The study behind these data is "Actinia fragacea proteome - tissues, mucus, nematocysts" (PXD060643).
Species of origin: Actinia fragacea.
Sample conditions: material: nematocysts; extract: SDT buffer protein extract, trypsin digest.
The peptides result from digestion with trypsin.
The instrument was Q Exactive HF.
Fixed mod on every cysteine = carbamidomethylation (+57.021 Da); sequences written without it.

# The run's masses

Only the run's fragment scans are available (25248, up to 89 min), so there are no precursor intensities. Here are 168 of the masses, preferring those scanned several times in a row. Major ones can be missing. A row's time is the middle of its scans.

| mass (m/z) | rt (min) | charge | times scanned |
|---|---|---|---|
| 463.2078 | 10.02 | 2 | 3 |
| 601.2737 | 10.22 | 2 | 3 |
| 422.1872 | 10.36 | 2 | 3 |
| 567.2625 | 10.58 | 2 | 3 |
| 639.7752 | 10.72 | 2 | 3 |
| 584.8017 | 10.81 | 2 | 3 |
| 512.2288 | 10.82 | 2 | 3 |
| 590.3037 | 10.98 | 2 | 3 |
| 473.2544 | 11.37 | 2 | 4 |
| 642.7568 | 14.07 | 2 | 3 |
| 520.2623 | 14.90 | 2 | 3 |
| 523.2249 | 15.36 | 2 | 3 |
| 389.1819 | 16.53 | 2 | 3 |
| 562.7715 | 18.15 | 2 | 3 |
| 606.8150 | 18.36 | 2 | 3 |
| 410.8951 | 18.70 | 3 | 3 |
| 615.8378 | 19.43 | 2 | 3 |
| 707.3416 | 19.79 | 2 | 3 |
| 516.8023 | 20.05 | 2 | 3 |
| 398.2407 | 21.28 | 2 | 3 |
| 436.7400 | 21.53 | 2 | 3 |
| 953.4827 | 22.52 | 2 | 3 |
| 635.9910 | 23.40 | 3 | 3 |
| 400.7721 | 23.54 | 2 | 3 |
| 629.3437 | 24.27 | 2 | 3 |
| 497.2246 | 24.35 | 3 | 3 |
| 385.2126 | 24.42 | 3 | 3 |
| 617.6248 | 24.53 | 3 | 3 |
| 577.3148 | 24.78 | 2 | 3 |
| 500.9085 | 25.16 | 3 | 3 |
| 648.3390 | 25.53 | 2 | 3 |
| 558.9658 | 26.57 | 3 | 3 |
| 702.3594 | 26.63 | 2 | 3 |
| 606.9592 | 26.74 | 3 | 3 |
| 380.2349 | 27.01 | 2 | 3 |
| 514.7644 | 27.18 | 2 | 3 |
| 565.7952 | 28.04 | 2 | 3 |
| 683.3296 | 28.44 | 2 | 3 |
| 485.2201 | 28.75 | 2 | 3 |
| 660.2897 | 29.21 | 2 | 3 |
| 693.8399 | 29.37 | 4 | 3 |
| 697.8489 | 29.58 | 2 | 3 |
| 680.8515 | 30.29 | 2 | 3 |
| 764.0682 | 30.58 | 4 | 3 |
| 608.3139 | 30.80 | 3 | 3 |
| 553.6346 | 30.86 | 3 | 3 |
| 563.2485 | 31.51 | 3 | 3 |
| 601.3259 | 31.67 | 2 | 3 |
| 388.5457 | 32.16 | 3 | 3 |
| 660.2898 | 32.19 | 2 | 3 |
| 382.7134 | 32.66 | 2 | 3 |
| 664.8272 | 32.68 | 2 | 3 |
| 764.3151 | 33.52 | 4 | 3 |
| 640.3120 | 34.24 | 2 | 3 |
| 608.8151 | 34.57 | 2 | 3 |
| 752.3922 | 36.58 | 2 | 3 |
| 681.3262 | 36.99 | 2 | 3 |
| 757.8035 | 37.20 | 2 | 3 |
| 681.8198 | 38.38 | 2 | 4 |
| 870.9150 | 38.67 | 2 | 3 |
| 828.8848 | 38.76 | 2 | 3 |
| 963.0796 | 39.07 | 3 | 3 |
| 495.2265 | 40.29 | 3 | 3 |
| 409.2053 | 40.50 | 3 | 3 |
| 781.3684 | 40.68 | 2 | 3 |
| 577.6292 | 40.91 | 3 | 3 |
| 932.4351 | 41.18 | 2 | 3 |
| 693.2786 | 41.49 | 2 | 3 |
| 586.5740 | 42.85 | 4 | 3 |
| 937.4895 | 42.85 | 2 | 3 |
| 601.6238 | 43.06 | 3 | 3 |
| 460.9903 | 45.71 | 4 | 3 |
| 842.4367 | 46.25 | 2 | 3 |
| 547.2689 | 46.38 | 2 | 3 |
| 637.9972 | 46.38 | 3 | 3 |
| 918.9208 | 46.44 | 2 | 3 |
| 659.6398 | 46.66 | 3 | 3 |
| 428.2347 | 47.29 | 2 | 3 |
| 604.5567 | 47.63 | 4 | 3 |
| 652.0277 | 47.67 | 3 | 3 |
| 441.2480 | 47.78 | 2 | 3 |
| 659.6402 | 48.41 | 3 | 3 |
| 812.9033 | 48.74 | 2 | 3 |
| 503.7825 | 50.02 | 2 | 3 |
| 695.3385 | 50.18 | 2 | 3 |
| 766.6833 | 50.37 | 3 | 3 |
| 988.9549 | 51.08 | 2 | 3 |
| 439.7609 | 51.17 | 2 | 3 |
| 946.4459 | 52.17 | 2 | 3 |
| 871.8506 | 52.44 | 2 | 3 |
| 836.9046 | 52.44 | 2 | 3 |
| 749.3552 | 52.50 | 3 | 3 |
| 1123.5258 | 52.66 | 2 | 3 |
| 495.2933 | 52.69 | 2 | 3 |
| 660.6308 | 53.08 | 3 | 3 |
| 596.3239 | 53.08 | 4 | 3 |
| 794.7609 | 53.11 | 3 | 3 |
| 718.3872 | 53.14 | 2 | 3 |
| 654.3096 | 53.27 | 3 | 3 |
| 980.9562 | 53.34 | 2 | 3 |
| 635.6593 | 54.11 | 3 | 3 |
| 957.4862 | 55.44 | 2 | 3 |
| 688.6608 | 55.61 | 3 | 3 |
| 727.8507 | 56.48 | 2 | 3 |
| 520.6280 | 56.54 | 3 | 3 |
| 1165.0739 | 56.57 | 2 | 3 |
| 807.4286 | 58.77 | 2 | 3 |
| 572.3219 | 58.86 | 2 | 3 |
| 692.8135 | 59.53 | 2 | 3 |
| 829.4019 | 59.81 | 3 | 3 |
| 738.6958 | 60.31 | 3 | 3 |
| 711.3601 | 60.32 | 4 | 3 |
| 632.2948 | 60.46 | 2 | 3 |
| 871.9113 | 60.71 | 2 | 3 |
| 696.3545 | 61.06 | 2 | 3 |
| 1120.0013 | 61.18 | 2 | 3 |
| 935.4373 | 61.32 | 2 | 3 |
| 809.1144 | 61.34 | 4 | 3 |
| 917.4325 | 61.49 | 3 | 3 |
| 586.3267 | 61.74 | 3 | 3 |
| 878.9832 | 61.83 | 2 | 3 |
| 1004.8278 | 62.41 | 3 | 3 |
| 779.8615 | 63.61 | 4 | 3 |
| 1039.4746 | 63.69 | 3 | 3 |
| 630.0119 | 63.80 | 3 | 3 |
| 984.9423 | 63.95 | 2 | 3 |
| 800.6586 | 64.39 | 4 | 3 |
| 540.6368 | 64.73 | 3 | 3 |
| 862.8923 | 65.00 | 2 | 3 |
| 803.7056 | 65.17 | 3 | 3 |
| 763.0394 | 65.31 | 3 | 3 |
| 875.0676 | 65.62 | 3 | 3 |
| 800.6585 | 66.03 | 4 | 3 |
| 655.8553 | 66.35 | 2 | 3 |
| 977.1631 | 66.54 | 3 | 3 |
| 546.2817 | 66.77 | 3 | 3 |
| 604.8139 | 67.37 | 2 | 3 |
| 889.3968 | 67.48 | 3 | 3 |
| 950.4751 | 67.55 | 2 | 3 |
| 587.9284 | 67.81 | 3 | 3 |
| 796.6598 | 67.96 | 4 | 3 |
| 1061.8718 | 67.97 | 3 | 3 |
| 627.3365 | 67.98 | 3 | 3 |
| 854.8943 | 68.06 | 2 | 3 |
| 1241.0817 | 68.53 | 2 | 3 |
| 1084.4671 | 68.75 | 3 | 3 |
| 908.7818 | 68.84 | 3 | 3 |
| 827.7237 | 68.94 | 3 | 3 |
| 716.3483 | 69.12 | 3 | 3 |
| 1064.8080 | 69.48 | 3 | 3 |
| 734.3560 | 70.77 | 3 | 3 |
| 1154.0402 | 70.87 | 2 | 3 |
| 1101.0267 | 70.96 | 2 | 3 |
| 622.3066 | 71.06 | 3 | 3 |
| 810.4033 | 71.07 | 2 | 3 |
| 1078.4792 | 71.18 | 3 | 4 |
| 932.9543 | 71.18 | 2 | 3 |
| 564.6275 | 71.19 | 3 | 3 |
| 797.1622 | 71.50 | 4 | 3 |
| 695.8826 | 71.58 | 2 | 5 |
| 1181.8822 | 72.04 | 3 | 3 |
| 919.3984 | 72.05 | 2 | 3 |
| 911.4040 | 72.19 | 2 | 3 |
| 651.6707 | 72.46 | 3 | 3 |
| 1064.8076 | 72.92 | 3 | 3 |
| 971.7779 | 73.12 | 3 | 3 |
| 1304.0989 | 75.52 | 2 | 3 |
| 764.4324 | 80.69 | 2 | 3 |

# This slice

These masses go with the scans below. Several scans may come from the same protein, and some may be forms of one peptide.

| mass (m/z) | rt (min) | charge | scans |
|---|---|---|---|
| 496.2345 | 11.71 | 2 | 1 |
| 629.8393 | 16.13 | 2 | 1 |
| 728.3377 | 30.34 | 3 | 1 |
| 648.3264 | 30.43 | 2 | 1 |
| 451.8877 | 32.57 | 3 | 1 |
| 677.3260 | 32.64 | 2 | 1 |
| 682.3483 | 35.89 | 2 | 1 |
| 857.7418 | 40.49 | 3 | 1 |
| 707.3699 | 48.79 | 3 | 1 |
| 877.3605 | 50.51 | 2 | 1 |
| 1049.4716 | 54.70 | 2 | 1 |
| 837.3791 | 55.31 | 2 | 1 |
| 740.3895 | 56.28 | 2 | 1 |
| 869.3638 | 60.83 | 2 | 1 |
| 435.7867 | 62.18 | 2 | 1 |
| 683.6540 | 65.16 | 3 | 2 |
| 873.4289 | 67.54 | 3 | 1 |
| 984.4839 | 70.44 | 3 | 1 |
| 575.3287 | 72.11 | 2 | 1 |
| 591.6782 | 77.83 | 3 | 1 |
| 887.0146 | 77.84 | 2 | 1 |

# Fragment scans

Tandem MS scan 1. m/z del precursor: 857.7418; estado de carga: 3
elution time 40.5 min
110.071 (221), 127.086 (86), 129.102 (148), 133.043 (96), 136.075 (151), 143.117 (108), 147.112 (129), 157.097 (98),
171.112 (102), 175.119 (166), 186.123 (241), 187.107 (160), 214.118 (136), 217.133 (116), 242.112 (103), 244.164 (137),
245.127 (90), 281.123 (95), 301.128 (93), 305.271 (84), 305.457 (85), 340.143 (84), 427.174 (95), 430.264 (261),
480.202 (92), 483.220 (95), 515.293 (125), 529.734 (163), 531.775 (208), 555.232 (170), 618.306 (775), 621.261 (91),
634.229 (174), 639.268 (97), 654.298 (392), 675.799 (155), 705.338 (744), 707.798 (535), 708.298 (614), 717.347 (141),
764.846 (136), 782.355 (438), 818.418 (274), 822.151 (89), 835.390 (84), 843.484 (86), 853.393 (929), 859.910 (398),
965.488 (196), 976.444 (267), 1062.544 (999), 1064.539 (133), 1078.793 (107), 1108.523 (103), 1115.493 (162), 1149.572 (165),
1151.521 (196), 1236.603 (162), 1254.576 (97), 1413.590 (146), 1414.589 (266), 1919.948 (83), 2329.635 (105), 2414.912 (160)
Proposed peptide: AMHSAGVQAPGSGPSSSPFLSPSSAEK - near certain
Protein: Titin-like isoform X2 (LOC116288075, A0A6P8H2N7, Actinia tenebrosa)
Ions assigned:
147.112  y1
618.306  y6
705.338  y7
818.418  y8
965.488  y9
1062.544  y10
531.775  y10^2
1149.572  y11
1236.603  y12
859.910  y18^2
340.143  b3
427.174  b4
555.232  b6
654.298  b7
782.355  b8
853.393  b9
1151.521  b13
129.102  y1-H2O
480.202  b5-H2O
835.390  b9-H2O
157.097  int(GV)
217.133  int(PF-CO)
242.112  int(PGS)
245.127  int(PF)
483.220  int(PGSGPS)
110.071  imm(H)

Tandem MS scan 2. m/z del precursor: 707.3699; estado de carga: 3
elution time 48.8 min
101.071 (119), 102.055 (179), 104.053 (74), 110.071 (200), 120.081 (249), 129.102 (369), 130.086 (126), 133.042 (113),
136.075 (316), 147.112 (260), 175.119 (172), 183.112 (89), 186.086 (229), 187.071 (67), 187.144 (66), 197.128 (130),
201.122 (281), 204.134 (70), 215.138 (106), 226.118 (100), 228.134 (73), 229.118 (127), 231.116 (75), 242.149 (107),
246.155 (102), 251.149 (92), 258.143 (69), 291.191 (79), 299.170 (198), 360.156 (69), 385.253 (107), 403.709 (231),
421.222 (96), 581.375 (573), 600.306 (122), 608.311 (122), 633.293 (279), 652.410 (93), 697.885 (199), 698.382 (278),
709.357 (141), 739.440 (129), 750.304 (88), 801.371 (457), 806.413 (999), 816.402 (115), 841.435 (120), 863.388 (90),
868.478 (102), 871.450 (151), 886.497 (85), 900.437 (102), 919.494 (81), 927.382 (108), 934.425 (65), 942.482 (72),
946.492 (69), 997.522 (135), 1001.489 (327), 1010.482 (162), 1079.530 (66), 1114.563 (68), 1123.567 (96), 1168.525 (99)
Proposed peptide: DLQSRPPDTIEESAPVPIR - near certain
Protein: Titin-like isoform X2 (LOC116288075, A0A6P8H2N7, Actinia tenebrosa)
Ions assigned:
175.119  y1
385.253  y3
581.375  y5
291.191  y5^2
652.410  y6
739.440  y7
868.478  y8
997.522  y9
946.492  y17^2
229.118  b2
600.306  b5
1010.482  b9
1123.567  b10
201.122  a2
101.071  imm(Q)
102.055  imm(E)

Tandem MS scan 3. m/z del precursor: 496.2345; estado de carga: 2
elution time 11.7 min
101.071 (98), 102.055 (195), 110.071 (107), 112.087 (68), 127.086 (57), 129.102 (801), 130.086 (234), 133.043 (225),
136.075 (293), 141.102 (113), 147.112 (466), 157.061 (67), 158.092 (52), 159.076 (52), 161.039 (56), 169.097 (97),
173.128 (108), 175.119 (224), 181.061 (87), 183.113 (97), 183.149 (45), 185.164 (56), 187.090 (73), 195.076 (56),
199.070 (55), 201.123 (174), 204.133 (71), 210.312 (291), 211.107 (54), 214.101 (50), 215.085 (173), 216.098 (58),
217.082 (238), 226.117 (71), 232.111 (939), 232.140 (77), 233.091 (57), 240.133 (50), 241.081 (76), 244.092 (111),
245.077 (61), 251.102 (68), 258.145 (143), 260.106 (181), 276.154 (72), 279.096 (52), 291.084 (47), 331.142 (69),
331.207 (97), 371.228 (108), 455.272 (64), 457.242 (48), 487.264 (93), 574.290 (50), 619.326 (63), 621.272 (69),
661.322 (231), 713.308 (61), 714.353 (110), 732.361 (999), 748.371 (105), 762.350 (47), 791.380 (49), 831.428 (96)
Proposed peptide: CVASNEVGR - near certain
Protein: Titin-like isoform X2 (LOC116288075, A0A6P8H2N7, Actinia tenebrosa)
Ions assigned:
175.119  y1
232.140  y2
331.207  y3
574.290  y5
661.322  y6
732.361  y7
831.428  y8
260.106  b2
331.142  b3
158.092  y1-NH3
714.353  y7-H2O
133.043  a1
232.111  a2
240.133  int(VAS-H2O)
258.145  int(VAS)
102.055  imm(E)
112.087  imm(R-NH3)

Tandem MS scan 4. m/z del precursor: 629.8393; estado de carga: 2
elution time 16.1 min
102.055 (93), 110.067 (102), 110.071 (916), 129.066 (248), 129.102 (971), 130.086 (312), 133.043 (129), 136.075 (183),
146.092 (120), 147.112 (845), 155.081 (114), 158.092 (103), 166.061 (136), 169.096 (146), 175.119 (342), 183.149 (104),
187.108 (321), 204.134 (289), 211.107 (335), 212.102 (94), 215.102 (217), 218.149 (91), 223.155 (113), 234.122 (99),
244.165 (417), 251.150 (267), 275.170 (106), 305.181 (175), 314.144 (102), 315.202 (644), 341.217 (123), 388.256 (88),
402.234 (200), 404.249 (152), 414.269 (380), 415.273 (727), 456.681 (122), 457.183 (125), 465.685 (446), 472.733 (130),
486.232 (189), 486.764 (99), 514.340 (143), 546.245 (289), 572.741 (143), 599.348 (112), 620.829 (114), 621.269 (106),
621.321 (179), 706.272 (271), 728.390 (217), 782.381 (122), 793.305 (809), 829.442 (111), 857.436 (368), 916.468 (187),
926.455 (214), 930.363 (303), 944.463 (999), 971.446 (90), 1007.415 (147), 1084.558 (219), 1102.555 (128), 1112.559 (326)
Proposed peptide: RIEVTEESPAK - very likely
Protein: Titin-like isoform X2 (LOC116288075, A0A6P8H2N7, Actinia tenebrosa)
Ions assigned:
147.112  y1
218.149  y2
315.202  y3
402.234  y4
1102.555  y10
599.348  b5
728.390  b6
857.436  b7
944.463  b8
472.733  b8^2
1112.559  b10
129.102  y1-H2O
130.086  y1-NH3
486.232  y9-H2O^2
1084.558  y10-H2O
926.455  b8-H2O
829.442  a7
916.468  a8
620.829  precursor-H2O^2
621.321  precursor-NH3^2
102.055  imm(E)

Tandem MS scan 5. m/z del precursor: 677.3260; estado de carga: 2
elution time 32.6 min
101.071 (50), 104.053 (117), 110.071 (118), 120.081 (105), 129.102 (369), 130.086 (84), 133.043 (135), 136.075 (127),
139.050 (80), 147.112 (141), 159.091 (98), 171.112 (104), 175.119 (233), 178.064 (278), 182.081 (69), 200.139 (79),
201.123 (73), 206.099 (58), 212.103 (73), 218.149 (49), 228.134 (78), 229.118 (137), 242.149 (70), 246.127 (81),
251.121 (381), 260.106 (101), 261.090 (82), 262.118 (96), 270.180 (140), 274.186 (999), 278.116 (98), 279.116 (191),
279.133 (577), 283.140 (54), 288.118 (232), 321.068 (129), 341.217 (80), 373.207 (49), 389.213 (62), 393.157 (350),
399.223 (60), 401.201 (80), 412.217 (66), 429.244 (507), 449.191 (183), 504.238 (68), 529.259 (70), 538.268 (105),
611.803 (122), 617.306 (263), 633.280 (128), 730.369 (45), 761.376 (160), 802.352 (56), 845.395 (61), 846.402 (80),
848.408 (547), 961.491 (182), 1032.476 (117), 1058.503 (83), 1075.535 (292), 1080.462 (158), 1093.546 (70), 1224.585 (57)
Proposed peptide: MFNLSKEDDVR - near certain
Protein: 40S ribosomal protein S6 (LOC116294612, A0A6P8HP05, Actinia tenebrosa)
Ions assigned:
175.119  y1
274.186  y2
389.213  y3
504.238  y4
633.280  y5
761.376  y6
848.408  y7
961.491  y8
1075.535  y9
538.268  y9^2
611.803  y10^2
279.116  b2
393.157  b3
1080.462  b9
1058.503  y9-NH3
251.121  a2
200.139  int(NL-CO)
201.123  int(LS)
228.134  int(NL)
262.118  int(FN)
104.053  imm(M)
120.081  imm(F)

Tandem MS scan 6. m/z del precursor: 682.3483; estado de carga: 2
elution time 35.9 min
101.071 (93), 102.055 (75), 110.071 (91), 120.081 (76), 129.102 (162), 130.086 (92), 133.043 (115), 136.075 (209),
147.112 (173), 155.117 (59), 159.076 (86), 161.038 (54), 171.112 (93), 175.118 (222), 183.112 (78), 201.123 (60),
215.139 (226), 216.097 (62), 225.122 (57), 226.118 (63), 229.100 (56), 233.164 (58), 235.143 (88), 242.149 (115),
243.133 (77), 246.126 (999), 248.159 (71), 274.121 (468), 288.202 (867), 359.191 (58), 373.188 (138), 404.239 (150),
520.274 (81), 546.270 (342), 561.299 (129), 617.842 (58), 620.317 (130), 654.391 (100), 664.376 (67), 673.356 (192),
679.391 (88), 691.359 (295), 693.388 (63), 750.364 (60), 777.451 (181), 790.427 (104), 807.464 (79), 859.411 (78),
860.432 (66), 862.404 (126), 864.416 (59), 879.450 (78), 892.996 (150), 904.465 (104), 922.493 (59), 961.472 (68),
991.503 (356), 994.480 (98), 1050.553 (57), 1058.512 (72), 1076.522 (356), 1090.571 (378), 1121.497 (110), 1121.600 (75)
Proposed peptide: CIVSNVAGSVETK - near certain
Protein: Titin-like isoform X2 (LOC116288075, A0A6P8H2N7, Actinia tenebrosa)
Ions assigned:
147.112  y1
248.159  y2
620.317  y6
691.359  y7
790.427  y8
904.465  y9
991.503  y10
1090.571  y11
274.121  b2
373.188  b3
129.102  y1-H2O
130.086  y1-NH3
359.191  y3-H2O
546.270  y5-NH3
133.043  a1
246.126  a2
171.112  int(VA)
216.097  int(AGS)
102.055  imm(E)

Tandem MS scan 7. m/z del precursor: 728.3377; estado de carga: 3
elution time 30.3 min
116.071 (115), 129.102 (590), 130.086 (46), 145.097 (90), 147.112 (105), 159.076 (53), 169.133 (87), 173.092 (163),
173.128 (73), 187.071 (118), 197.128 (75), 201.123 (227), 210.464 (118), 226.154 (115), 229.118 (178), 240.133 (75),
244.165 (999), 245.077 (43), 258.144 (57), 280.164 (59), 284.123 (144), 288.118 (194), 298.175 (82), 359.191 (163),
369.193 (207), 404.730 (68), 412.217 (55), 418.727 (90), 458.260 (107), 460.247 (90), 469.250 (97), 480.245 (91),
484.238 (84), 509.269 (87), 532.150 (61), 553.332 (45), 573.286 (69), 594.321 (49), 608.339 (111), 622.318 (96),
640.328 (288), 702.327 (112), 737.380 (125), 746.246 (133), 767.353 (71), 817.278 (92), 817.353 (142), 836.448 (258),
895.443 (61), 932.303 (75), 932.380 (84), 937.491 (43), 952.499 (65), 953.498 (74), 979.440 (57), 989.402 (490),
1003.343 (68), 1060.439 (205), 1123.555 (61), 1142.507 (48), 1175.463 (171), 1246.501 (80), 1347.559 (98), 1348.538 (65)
Proposed peptide: VEKPADPVTADAGDDEDVDPK - near certain
Protein: Titin-like isoform X2 (LOC116288075, A0A6P8H2N7, Actinia tenebrosa)
Ions assigned:
147.112  y1
244.165  y2
359.191  y3
458.260  y4
573.286  y5
702.327  y6
817.353  y7
932.380  y8
989.402  y9
1060.439  y10
1175.463  y11
1246.501  y12
1347.559  y13
229.118  b2
640.328  b6
737.380  b7
369.193  b7^2
836.448  b8
418.727  b8^2
937.491  b9
469.250  b9^2
1123.555  b11
129.102  y1-H2O
130.086  y1-NH3
226.154  y2-H2O
622.318  b6-H2O
460.247  b9-H2O^2
201.123  a2
145.097  int(TA-CO)
159.076  int(AD-CO)
169.133  int(PV-CO)
173.092  int(TA)
187.071  int(AD)
197.128  int(PV)
240.133  int(EK-H2O)
245.077  int(DE)
258.144  int(EK)
280.164  int(PVT-H2O)
284.123  int(PAD)
288.118  int(TAD)
298.175  int(PVT)
412.217  int(KPAD)
480.245  int(PADPV)
484.238  int(PVTAD)

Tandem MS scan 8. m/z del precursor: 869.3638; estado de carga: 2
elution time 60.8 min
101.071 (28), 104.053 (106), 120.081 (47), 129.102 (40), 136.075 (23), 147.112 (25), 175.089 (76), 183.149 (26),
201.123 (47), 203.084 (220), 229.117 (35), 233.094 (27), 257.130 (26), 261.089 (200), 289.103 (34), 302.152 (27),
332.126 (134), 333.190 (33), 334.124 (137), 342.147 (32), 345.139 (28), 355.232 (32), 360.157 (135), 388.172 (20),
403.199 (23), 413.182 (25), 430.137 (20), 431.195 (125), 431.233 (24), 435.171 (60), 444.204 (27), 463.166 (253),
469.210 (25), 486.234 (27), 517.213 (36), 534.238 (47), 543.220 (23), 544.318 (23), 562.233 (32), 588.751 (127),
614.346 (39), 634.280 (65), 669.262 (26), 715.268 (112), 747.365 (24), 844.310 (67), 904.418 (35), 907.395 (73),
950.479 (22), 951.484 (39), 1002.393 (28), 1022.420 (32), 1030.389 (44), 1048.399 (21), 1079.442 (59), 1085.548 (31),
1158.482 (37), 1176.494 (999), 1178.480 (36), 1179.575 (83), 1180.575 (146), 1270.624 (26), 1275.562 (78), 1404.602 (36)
Proposed peptide: MAMEVPGDCLGDEWK - near certain
Protein: 40S ribosomal protein S6 (LOC116294612, A0A6P8HP05, Actinia tenebrosa)
Ions assigned:
147.112  y1
333.190  y2
634.280  y5
747.365  y6
907.395  y7
1022.420  y8
1079.442  y9
1176.494  y10
588.751  y10^2
1275.562  y11
1404.602  y12
203.084  b2
334.124  b3
463.166  b4
562.233  b5
129.102  y1-H2O
1158.482  y10-H2O
175.089  a2
435.171  a4
534.238  a5
201.123  int(EV-CO)
229.117  int(EV)
233.094  int(ME-CO)
261.089  int(ME)
332.126  int(AME)
342.147  int(MEV-H2O)
360.157  int(MEV)
430.137  int(PGDC)
431.195  int(AMEV)
543.220  int(PGDCL)
104.053  imm(M)

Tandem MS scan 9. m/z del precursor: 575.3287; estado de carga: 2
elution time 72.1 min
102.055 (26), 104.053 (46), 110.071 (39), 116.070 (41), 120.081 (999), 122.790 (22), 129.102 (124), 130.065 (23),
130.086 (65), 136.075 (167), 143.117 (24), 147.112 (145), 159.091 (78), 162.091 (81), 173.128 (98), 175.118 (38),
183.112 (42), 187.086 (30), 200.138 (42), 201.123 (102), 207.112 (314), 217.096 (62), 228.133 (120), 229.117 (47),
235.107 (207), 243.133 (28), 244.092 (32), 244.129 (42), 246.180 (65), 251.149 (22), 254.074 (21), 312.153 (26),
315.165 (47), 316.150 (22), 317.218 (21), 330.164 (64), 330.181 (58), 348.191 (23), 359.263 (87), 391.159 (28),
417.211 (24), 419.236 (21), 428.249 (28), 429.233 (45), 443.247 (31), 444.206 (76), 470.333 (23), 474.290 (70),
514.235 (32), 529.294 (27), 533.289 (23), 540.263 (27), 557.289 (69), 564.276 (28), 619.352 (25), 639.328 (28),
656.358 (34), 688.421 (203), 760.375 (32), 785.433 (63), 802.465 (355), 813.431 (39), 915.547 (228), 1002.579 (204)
Proposed peptide: FSLNITDLVK - near certain
Protein: Titin-like isoform X2 (LOC116288075, A0A6P8H2N7, Actinia tenebrosa)
Ions assigned:
147.112  y1
246.180  y2
359.263  y3
474.290  y4
688.421  y6
802.465  y7
915.547  y8
1002.579  y9
235.107  b2
348.191  b3
129.102  y1-H2O
130.086  y1-NH3
785.433  y7-NH3
217.096  b2-H2O
330.181  b3-H2O
207.112  a2
173.128  int(SL-CO)
183.112  int(SL-H2O)
200.138  int(LN-CO)
201.123  int(SL)
228.133  int(LN)
229.117  int(DL)
312.153  int(ITD-H2O)
315.165  int(SLN)
330.164  int(ITD)
428.249  int(SLNI)
429.233  int(TDLV)
443.247  int(ITDL)
444.206  int(NITD)
120.081  imm(F)

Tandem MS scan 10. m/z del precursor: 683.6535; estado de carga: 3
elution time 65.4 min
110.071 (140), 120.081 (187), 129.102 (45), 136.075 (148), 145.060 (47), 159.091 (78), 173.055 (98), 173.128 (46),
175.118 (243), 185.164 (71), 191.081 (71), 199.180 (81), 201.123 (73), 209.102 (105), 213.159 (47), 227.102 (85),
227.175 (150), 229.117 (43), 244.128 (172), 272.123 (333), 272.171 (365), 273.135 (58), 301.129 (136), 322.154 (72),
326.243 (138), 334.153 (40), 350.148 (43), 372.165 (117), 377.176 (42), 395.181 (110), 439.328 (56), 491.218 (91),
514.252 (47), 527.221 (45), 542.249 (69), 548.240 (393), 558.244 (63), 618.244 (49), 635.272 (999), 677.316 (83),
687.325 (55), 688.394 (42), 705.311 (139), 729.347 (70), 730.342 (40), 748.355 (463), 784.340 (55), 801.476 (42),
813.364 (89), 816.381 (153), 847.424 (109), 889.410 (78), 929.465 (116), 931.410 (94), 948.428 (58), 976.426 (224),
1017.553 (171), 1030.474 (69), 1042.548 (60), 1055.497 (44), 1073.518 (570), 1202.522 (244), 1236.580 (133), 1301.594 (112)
Proposed peptide: not identified

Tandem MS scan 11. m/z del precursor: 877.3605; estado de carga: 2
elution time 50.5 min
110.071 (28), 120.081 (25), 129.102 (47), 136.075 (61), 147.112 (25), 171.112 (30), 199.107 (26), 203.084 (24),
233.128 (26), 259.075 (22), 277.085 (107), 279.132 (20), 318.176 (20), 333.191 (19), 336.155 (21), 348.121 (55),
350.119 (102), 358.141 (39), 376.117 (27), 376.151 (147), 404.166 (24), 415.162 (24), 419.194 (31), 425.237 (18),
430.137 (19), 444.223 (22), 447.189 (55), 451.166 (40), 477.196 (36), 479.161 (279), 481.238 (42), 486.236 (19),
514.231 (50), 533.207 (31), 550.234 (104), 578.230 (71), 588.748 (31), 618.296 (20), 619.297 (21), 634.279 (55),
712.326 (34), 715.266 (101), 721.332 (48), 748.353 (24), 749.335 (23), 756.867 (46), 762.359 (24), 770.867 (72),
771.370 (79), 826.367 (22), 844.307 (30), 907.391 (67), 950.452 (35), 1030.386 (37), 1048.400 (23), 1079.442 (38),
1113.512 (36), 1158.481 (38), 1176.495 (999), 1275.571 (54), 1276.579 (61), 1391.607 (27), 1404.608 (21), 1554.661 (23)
Against scan 8, this peptide measures about 15.99 Da heavier. The peaks in common include that scan's y2, y5, y7, y9, y10, y10^2, y11 and y12. Moved by the same mass: that scan's b3 to 350.119, b4 to 479.161, b5 to 578.230.
Proposed peptide: MAM[Oxidation]EVPGDCLGDEWK - very likely
Protein: 40S ribosomal protein S6 (LOC116294612, A0A6P8HP05, Actinia tenebrosa)
Ions assigned:
147.112  y1
333.191  y2
634.279  y5
907.391  y7
1079.442  y9
1176.495  y10
588.748  y10^2
1275.571  y11
1404.608  y12
203.084  b2
350.119  b3
479.161  b4
578.230  b5
129.102  y1-H2O
444.223  y3-H2O
1158.481  y10-H2O
415.162  b4-CH4SO
514.231  b5-CH4SO
451.166  a4
550.234  a5
171.112  int(LG)
259.075  int(M[Oxidation]E-H2O)
277.085  int(M[Oxidation]E)
348.121  int(AM[Oxidation]E)
358.141  int(M[Oxidation]EV-H2O)
376.151  int(M[Oxidation]EV)
430.137  int(PGDC)
447.189  int(AM[Oxidation]EV)
1276.579  y11 iso1

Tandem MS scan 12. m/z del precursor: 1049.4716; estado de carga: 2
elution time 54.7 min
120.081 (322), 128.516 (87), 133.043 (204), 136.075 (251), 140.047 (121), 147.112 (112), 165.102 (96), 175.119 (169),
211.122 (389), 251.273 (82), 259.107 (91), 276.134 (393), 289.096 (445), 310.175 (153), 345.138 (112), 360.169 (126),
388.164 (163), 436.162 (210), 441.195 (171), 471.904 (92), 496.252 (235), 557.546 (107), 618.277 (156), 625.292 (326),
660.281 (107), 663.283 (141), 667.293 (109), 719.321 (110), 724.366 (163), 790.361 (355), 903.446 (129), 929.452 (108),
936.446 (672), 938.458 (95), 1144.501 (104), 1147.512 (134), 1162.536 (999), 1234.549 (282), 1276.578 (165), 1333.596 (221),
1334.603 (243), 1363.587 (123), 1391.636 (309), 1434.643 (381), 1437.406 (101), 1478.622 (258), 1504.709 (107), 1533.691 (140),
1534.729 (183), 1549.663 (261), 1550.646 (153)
Proposed peptide: FQCQVTGNPEPDVEWYK with an M+1 precursor - near certain
Protein: Titin-like isoform X2 (LOC116288075, A0A6P8H2N7, Actinia tenebrosa)
Ions assigned:
147.112  y1
310.175  y2
496.252  y3
625.292  y4
724.366  y5
936.446  y7
1162.536  y9
1276.578  y10
1333.596  y11
667.293  y11^2
1434.643  y12
276.134  b2
436.162  b3
663.283  b5
259.107  b2-NH3
289.096  int(QC)
388.164  int(CQV)
441.195  int(EPDV)
120.081  imm(F)
133.043  imm(C(cam))
136.075  imm(Y)
1334.603  y11 iso1

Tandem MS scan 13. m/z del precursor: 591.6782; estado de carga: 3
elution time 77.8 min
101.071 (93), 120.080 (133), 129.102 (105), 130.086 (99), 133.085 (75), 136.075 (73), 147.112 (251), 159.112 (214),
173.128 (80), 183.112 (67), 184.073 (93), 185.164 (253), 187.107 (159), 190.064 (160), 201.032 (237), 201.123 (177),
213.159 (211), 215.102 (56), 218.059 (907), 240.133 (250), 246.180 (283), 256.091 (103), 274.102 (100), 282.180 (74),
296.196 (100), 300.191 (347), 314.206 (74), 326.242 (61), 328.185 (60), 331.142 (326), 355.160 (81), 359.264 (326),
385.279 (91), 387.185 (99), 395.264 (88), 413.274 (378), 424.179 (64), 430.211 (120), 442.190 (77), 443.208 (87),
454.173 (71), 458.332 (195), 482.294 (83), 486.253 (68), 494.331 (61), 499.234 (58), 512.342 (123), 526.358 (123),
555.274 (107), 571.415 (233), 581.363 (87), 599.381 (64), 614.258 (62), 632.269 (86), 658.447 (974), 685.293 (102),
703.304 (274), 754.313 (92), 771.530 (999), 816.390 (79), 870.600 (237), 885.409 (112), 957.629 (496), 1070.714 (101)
Proposed peptide: GCIVDSALSVLSLVIVK - near certain
Protein: 40S ribosomal protein S6 (LOC116294612, A0A6P8HP05, Actinia tenebrosa)
Ions assigned:
147.112  y1
246.180  y2
359.264  y3
458.332  y4
571.415  y5
658.447  y6
771.530  y7
870.600  y8
957.629  y9
1070.714  y10
218.059  b2
331.142  b3
430.211  b4
632.269  b6
703.304  b7
816.390  b8
129.102  y1-H2O
130.086  y1-NH3
614.258  b6-H2O
685.293  b7-H2O
885.409  b9-H2O
190.064  a2
159.112  int(SV-CO)
173.128  int(LS-CO)
183.112  int(LS-H2O)
185.164  int(IV-CO)
187.107  int(SV)
201.123  int(LS)
213.159  int(IV)
215.102  int(VD)
256.091  int(DSA-H2O)
274.102  int(DSA)
282.180  int(LSV-H2O)
296.196  int(LSL-H2O)
300.191  int(LSV)
314.206  int(LSL)
326.242  int(LVI)
328.185  int(IVD)
387.185  int(DSAL)
413.274  int(LSVL)

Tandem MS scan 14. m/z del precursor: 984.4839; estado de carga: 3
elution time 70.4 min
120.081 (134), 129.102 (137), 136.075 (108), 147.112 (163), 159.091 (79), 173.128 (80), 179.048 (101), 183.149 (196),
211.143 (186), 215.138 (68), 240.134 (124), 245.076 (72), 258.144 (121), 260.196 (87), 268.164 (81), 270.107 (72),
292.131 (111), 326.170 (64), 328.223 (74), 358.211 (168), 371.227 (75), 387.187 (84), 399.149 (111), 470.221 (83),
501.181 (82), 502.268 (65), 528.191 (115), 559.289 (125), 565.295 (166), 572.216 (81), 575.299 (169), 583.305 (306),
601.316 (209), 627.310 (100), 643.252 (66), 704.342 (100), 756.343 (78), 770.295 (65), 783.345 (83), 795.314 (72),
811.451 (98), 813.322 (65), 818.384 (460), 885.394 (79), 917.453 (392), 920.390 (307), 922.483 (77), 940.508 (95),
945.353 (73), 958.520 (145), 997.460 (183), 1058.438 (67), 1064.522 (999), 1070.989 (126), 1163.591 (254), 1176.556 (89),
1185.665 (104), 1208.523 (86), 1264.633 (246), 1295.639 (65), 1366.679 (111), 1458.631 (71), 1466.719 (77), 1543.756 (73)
Proposed peptide: EKETIPIFPGDEETTTVFVNEGEELK - near certain
Protein: Titin-like isoform X2 (LOC116288075, A0A6P8H2N7, Actinia tenebrosa)
Ions assigned:
147.112  y1
260.196  y2
575.299  y5
704.342  y6
818.384  y7
917.453  y8
1064.522  y9
1163.591  y10
1264.633  y11
1466.719  y13
997.460  y18^2
1070.989  y19^2
258.144  b2
387.187  b3
601.316  b5
811.451  b7
958.520  b8
129.102  y1-H2O
371.227  y3-H2O
240.134  b2-H2O
470.221  b4-H2O
583.305  b5-H2O
940.508  b8-H2O
183.149  int(IP-CO)
211.143  int(IP)
215.138  int(TI)
245.076  int(DE)
270.107  int(PGD)
358.211  int(PIF)
399.149  int(PGDE)
528.191  int(PGDEE)
627.310  int(PIFPGD)
120.081  imm(F)

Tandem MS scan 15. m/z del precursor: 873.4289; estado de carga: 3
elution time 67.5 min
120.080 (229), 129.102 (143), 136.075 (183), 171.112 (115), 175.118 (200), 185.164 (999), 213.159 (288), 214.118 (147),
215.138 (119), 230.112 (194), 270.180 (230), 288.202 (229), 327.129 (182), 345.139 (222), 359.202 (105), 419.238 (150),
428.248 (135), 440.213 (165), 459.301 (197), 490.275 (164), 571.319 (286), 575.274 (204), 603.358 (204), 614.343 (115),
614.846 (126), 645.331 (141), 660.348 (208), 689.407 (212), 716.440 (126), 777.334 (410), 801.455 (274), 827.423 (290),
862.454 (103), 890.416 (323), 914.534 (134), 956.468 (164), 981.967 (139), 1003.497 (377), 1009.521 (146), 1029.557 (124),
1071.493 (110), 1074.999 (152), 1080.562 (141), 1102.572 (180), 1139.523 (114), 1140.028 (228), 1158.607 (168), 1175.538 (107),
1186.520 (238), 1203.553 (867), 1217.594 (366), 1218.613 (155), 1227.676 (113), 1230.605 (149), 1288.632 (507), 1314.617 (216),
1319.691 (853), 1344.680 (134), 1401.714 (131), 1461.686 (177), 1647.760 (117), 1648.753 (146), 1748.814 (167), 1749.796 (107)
Proposed peptide: VIGAEDATITWFKDDEPLEESPR - near certain
Protein: Titin-like isoform X2 (LOC116288075, A0A6P8H2N7, Actinia tenebrosa)
Ions assigned:
175.118  y1
359.202  y3
827.423  y7
956.468  y8
1071.493  y9
1186.520  y10
1314.617  y11
1461.686  y12
1647.760  y13
1748.814  y14
981.967  y16^2
1074.999  y18^2
1139.523  y19^2
1203.553  y21^2
213.159  b2
270.180  b3
185.164  a2
120.080  imm(F)
1140.028  y19^2 iso1
1648.753  y13 iso1

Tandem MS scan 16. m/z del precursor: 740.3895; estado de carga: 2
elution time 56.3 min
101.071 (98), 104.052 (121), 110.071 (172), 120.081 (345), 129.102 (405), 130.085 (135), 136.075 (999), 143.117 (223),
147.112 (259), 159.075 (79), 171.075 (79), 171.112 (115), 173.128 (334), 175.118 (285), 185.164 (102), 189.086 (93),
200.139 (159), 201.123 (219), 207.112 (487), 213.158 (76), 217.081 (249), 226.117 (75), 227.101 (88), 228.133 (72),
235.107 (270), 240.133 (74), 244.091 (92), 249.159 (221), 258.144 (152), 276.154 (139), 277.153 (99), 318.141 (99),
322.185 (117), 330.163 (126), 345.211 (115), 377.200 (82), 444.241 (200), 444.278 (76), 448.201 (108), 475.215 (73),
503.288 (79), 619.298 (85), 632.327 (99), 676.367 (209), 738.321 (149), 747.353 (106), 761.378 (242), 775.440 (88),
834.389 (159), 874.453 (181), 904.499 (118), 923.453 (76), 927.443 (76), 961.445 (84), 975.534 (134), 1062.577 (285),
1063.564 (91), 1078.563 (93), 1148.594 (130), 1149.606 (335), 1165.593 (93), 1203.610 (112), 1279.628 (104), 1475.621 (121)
Proposed peptide: YIDTLIGPYPEAK - very likely
Protein: Uncharacterized protein LOC116297910 (LOC116297910, A0A6P8I3Q6, Actinia tenebrosa)
Ions assigned:
147.112  y1
444.241  y4
761.378  y7
874.453  y8
1203.610  y11
277.153  b2
129.102  y1-H2O
130.085  y1-NH3
200.139  y2-H2O
201.123  y2-NH3
330.163  y3-NH3
475.215  b4-H2O
249.159  a2
318.141  int(GPY)
136.075  imm(Y)

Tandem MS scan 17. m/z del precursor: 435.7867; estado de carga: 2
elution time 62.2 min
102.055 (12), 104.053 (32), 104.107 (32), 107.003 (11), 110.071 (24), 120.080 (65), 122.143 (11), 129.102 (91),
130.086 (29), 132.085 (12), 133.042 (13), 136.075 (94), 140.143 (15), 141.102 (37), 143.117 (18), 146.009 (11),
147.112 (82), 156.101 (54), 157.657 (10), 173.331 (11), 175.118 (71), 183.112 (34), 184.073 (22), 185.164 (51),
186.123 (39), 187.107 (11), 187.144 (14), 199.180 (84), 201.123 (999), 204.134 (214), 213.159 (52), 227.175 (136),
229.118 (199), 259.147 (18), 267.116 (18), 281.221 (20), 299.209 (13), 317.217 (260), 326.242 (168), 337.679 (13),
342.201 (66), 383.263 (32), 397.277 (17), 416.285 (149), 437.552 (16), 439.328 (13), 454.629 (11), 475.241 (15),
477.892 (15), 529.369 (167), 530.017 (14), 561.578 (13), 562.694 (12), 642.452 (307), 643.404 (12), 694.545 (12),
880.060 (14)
Proposed peptide: VEIIGLVK - toss-up
Protein: a variant or close relative of Titin-like isoform X2 (LOC116288075, A0A6P8H2N7, Actinia tenebrosa), if the peptide is right
Ions assigned:
147.112  y1
416.285  y4
529.369  y5
642.452  y6
229.118  b2
342.201  b3
129.102  y1-H2O
130.086  y1-NH3
201.123  a2
185.164  int(LV-CO)
199.180  int(II-CO)
213.159  int(LV)
227.175  int(II)
383.263  int(IGLV)
397.277  int(IIGL)
102.055  imm(E)

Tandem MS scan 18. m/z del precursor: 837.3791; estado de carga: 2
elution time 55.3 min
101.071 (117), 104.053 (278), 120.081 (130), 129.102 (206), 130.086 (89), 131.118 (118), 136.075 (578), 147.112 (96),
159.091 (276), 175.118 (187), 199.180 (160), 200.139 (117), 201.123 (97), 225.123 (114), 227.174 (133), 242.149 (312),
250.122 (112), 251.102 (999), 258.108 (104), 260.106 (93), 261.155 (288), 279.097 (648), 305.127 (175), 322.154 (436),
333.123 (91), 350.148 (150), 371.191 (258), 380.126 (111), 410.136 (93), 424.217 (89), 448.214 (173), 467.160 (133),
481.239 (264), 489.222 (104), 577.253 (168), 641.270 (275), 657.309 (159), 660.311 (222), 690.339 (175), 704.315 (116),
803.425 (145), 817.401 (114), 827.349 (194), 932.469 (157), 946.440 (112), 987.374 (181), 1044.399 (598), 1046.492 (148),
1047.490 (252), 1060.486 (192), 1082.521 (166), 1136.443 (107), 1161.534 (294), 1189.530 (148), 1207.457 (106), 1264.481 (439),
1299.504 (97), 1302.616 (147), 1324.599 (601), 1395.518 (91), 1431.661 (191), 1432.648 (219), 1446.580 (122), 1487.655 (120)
Proposed peptide: WYYNDELIESGER - near certain
Protein: Titin-like isoform X2 (LOC116288075, A0A6P8H2N7, Actinia tenebrosa)
Ions assigned:
175.118  y1
448.214  y4
577.253  y5
690.339  y6
803.425  y7
932.469  y8
1047.490  y9
1161.534  y10
1324.599  y11
1487.655  y12
350.148  b2
322.154  a2
136.075  imm(Y)
159.091  imm(W)
Likely also present: DYMGYGCWCGYGGK (2+, m/z 837.31): y1 147.112, y3 261.155, b2 279.097, b3 410.136, y4 424.217, b4 467.160, y5 481.239, y6 641.270, y7 827.349, y8 987.374, y9 1044.399, y10 1207.457, y11 1264.481, y12 1395.518

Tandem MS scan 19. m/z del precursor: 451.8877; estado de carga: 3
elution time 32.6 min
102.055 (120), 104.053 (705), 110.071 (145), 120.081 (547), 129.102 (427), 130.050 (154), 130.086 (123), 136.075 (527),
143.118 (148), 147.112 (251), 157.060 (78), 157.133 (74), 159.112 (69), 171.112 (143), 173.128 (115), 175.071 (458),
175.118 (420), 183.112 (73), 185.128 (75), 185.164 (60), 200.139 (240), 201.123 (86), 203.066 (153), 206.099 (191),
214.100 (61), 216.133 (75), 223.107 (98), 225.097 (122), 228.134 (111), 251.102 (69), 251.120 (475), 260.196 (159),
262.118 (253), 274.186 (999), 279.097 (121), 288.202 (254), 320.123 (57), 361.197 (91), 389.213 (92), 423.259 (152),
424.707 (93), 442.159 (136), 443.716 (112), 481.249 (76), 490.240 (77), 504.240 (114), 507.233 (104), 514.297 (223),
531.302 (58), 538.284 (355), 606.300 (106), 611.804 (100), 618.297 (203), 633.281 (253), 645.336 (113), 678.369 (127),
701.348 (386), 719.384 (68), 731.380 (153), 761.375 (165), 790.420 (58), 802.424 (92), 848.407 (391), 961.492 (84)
Same neutral mass as scan 5, at another charge and at about the same time. The peaks in common include that scan's y2, y3, y4, y5, y6, y7, y8 and y10^2.
Proposed peptide: MFNLSKEDDVR - near certain
Protein: 40S ribosomal protein S6 (LOC116294612, A0A6P8HP05, Actinia tenebrosa)
Ions assigned:
175.118  y1
274.186  y2
389.213  y3
504.240  y4
633.281  y5
761.375  y6
848.407  y7
424.707  y7^2
961.492  y8
481.249  y8^2
611.804  y10^2
251.120  a2
102.055  imm(E)
104.053  imm(M)
120.081  imm(F)

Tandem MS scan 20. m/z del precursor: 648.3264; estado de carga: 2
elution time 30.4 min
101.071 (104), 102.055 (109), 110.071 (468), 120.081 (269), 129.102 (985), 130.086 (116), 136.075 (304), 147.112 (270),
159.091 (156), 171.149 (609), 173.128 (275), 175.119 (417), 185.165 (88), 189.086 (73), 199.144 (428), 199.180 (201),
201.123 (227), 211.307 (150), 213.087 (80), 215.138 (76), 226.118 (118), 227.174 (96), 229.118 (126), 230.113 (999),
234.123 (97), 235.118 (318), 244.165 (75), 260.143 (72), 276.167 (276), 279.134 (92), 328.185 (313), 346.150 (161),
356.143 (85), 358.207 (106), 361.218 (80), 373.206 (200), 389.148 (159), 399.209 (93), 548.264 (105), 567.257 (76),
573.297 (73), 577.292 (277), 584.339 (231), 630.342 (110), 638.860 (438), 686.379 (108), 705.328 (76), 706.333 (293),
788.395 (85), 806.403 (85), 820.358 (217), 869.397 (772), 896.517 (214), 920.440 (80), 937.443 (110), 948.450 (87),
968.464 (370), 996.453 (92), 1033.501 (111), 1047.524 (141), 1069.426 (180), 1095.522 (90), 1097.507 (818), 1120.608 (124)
Proposed peptide: VVEVYESESVR - near certain
Protein: Titin-like isoform X2 (LOC116288075, A0A6P8H2N7, Actinia tenebrosa)
Ions assigned:
175.119  y1
361.218  y3
577.292  y5
706.333  y6
869.397  y7
968.464  y8
1097.507  y9
199.144  b2
328.185  b3
171.149  a2
102.055  imm(E)
136.075  imm(Y)

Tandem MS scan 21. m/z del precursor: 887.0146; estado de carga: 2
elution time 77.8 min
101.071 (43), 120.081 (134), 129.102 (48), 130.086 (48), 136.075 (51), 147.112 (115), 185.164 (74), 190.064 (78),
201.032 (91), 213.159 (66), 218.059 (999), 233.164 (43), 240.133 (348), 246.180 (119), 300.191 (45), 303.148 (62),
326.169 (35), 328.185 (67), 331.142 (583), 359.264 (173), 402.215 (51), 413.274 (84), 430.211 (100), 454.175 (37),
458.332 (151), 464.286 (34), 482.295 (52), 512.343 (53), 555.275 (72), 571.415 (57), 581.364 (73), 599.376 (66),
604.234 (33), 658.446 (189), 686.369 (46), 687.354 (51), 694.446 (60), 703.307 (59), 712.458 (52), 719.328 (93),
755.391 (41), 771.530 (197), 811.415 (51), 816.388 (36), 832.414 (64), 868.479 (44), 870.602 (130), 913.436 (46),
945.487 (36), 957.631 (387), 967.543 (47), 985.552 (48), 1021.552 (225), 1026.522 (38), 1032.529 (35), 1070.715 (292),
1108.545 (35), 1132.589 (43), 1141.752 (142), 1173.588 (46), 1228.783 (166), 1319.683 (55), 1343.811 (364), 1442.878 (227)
The same neutral mass as scan 13, at another charge and at about the same time. Recurring here: that scan's y3, y4, y5, y6, y7, y8, y9 and y10.
Proposed peptide: GCIVDSALSVLSLVIVK - near certain
Protein: 40S ribosomal protein S6 (LOC116294612, A0A6P8HP05, Actinia tenebrosa)
Ions assigned:
147.112  y1
246.180  y2
359.264  y3
458.332  y4
571.415  y5
658.446  y6
771.530  y7
870.602  y8
957.631  y9
1070.715  y10
1141.752  y11
1228.783  y12
1343.811  y13
1442.878  y14
218.059  b2
331.142  b3
430.211  b4
703.307  b7
816.388  b8
129.102  y1-H2O
130.086  y1-NH3
190.064  a2
303.148  a3
402.215  a4
185.164  int(IV-CO)
213.159  int(IV)
300.191  int(LSV)
328.185  int(IVD)
413.274  int(LSVL)

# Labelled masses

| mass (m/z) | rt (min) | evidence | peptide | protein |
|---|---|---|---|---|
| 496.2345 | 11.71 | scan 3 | CVASNEVGR | Titin-like isoform X2 (A0A6P8H2N7) |
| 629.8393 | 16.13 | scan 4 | RIEVTEESPAK | Titin-like isoform X2 (A0A6P8H2N7) |
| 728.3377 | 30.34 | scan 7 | VEKPADPVTADAGDDEDVDPK | Titin-like isoform X2 (A0A6P8H2N7) |
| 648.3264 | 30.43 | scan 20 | VVEVYESESVR | Titin-like isoform X2 (A0A6P8H2N7) |
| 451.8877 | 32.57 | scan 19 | MFNLSKEDDVR | 40S ribosomal protein S6 (A0A6P8HP05) |
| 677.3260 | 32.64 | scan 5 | MFNLSKEDDVR | 40S ribosomal protein S6 (A0A6P8HP05) |
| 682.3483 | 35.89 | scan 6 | CIVSNVAGSVETK | Titin-like isoform X2 (A0A6P8H2N7) |
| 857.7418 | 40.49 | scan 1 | AMHSAGVQAPGSGPSSSPFLSPSSAEK | Titin-like isoform X2 (A0A6P8H2N7) |
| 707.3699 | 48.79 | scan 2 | DLQSRPPDTIEESAPVPIR | Titin-like isoform X2 (A0A6P8H2N7) |
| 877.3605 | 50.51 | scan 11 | MAM[Oxidation]EVPGDCLGDEWK | 40S ribosomal protein S6 (A0A6P8HP05) |
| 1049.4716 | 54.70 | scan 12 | FQCQVTGNPEPDVEWYK with an M+1 precursor | Titin-like isoform X2 (A0A6P8H2N7) |
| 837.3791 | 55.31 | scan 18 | WYYNDELIESGER | Titin-like isoform X2 (A0A6P8H2N7) |
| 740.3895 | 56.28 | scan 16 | YIDTLIGPYPEAK | Uncharacterized protein LOC116297910 (A0A6P8I3Q6) |
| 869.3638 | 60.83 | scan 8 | MAMEVPGDCLGDEWK | 40S ribosomal protein S6 (A0A6P8HP05) |
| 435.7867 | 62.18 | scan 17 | VEIIGLVK (uncertain) | a variant or close relative of Titin-like isoform X2 (A0A6P8H2N7), if the peptide is right |
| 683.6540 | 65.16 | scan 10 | unlabelled | - |
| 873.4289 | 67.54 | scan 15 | VIGAEDATITWFKDDEPLEESPR | Titin-like isoform X2 (A0A6P8H2N7) |
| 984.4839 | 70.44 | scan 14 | EKETIPIFPGDEETTTVFVNEGEELK | Titin-like isoform X2 (A0A6P8H2N7) |
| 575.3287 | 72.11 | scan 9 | FSLNITDLVK | Titin-like isoform X2 (A0A6P8H2N7) |
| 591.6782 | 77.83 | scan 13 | GCIVDSALSVLSLVIVK | 40S ribosomal protein S6 (A0A6P8HP05) |
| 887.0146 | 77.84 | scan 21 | GCIVDSALSVLSLVIVK | 40S ribosomal protein S6 (A0A6P8HP05) |

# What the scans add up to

- Scans 1, 2, 3, 4, 6, 7, 9, 12, 14, 15, 18 and 20: 12 peptides of Titin-like isoform X2 (LOC116288075, A0A6P8H2N7, Actinia tenebrosa). These scans cover residues 1618-1636, 3240-3262, 3530-3540, 4491-4503, 9038-9046, 9169-9179, 9642-9667, 10584-10593, 10759-10771, 13765-13785, 14194-14210 and 14634-14660 of its 15177 residues. Scan 17 may belong here too.
- Scans 5, 8, 11, 13, 19 and 21: 3 peptides of 40S ribosomal protein S6 (LOC116294612, A0A6P8HP05, Actinia tenebrosa). These scans cover residues 32-46, 99-115 and 144-154 of its 245 residues.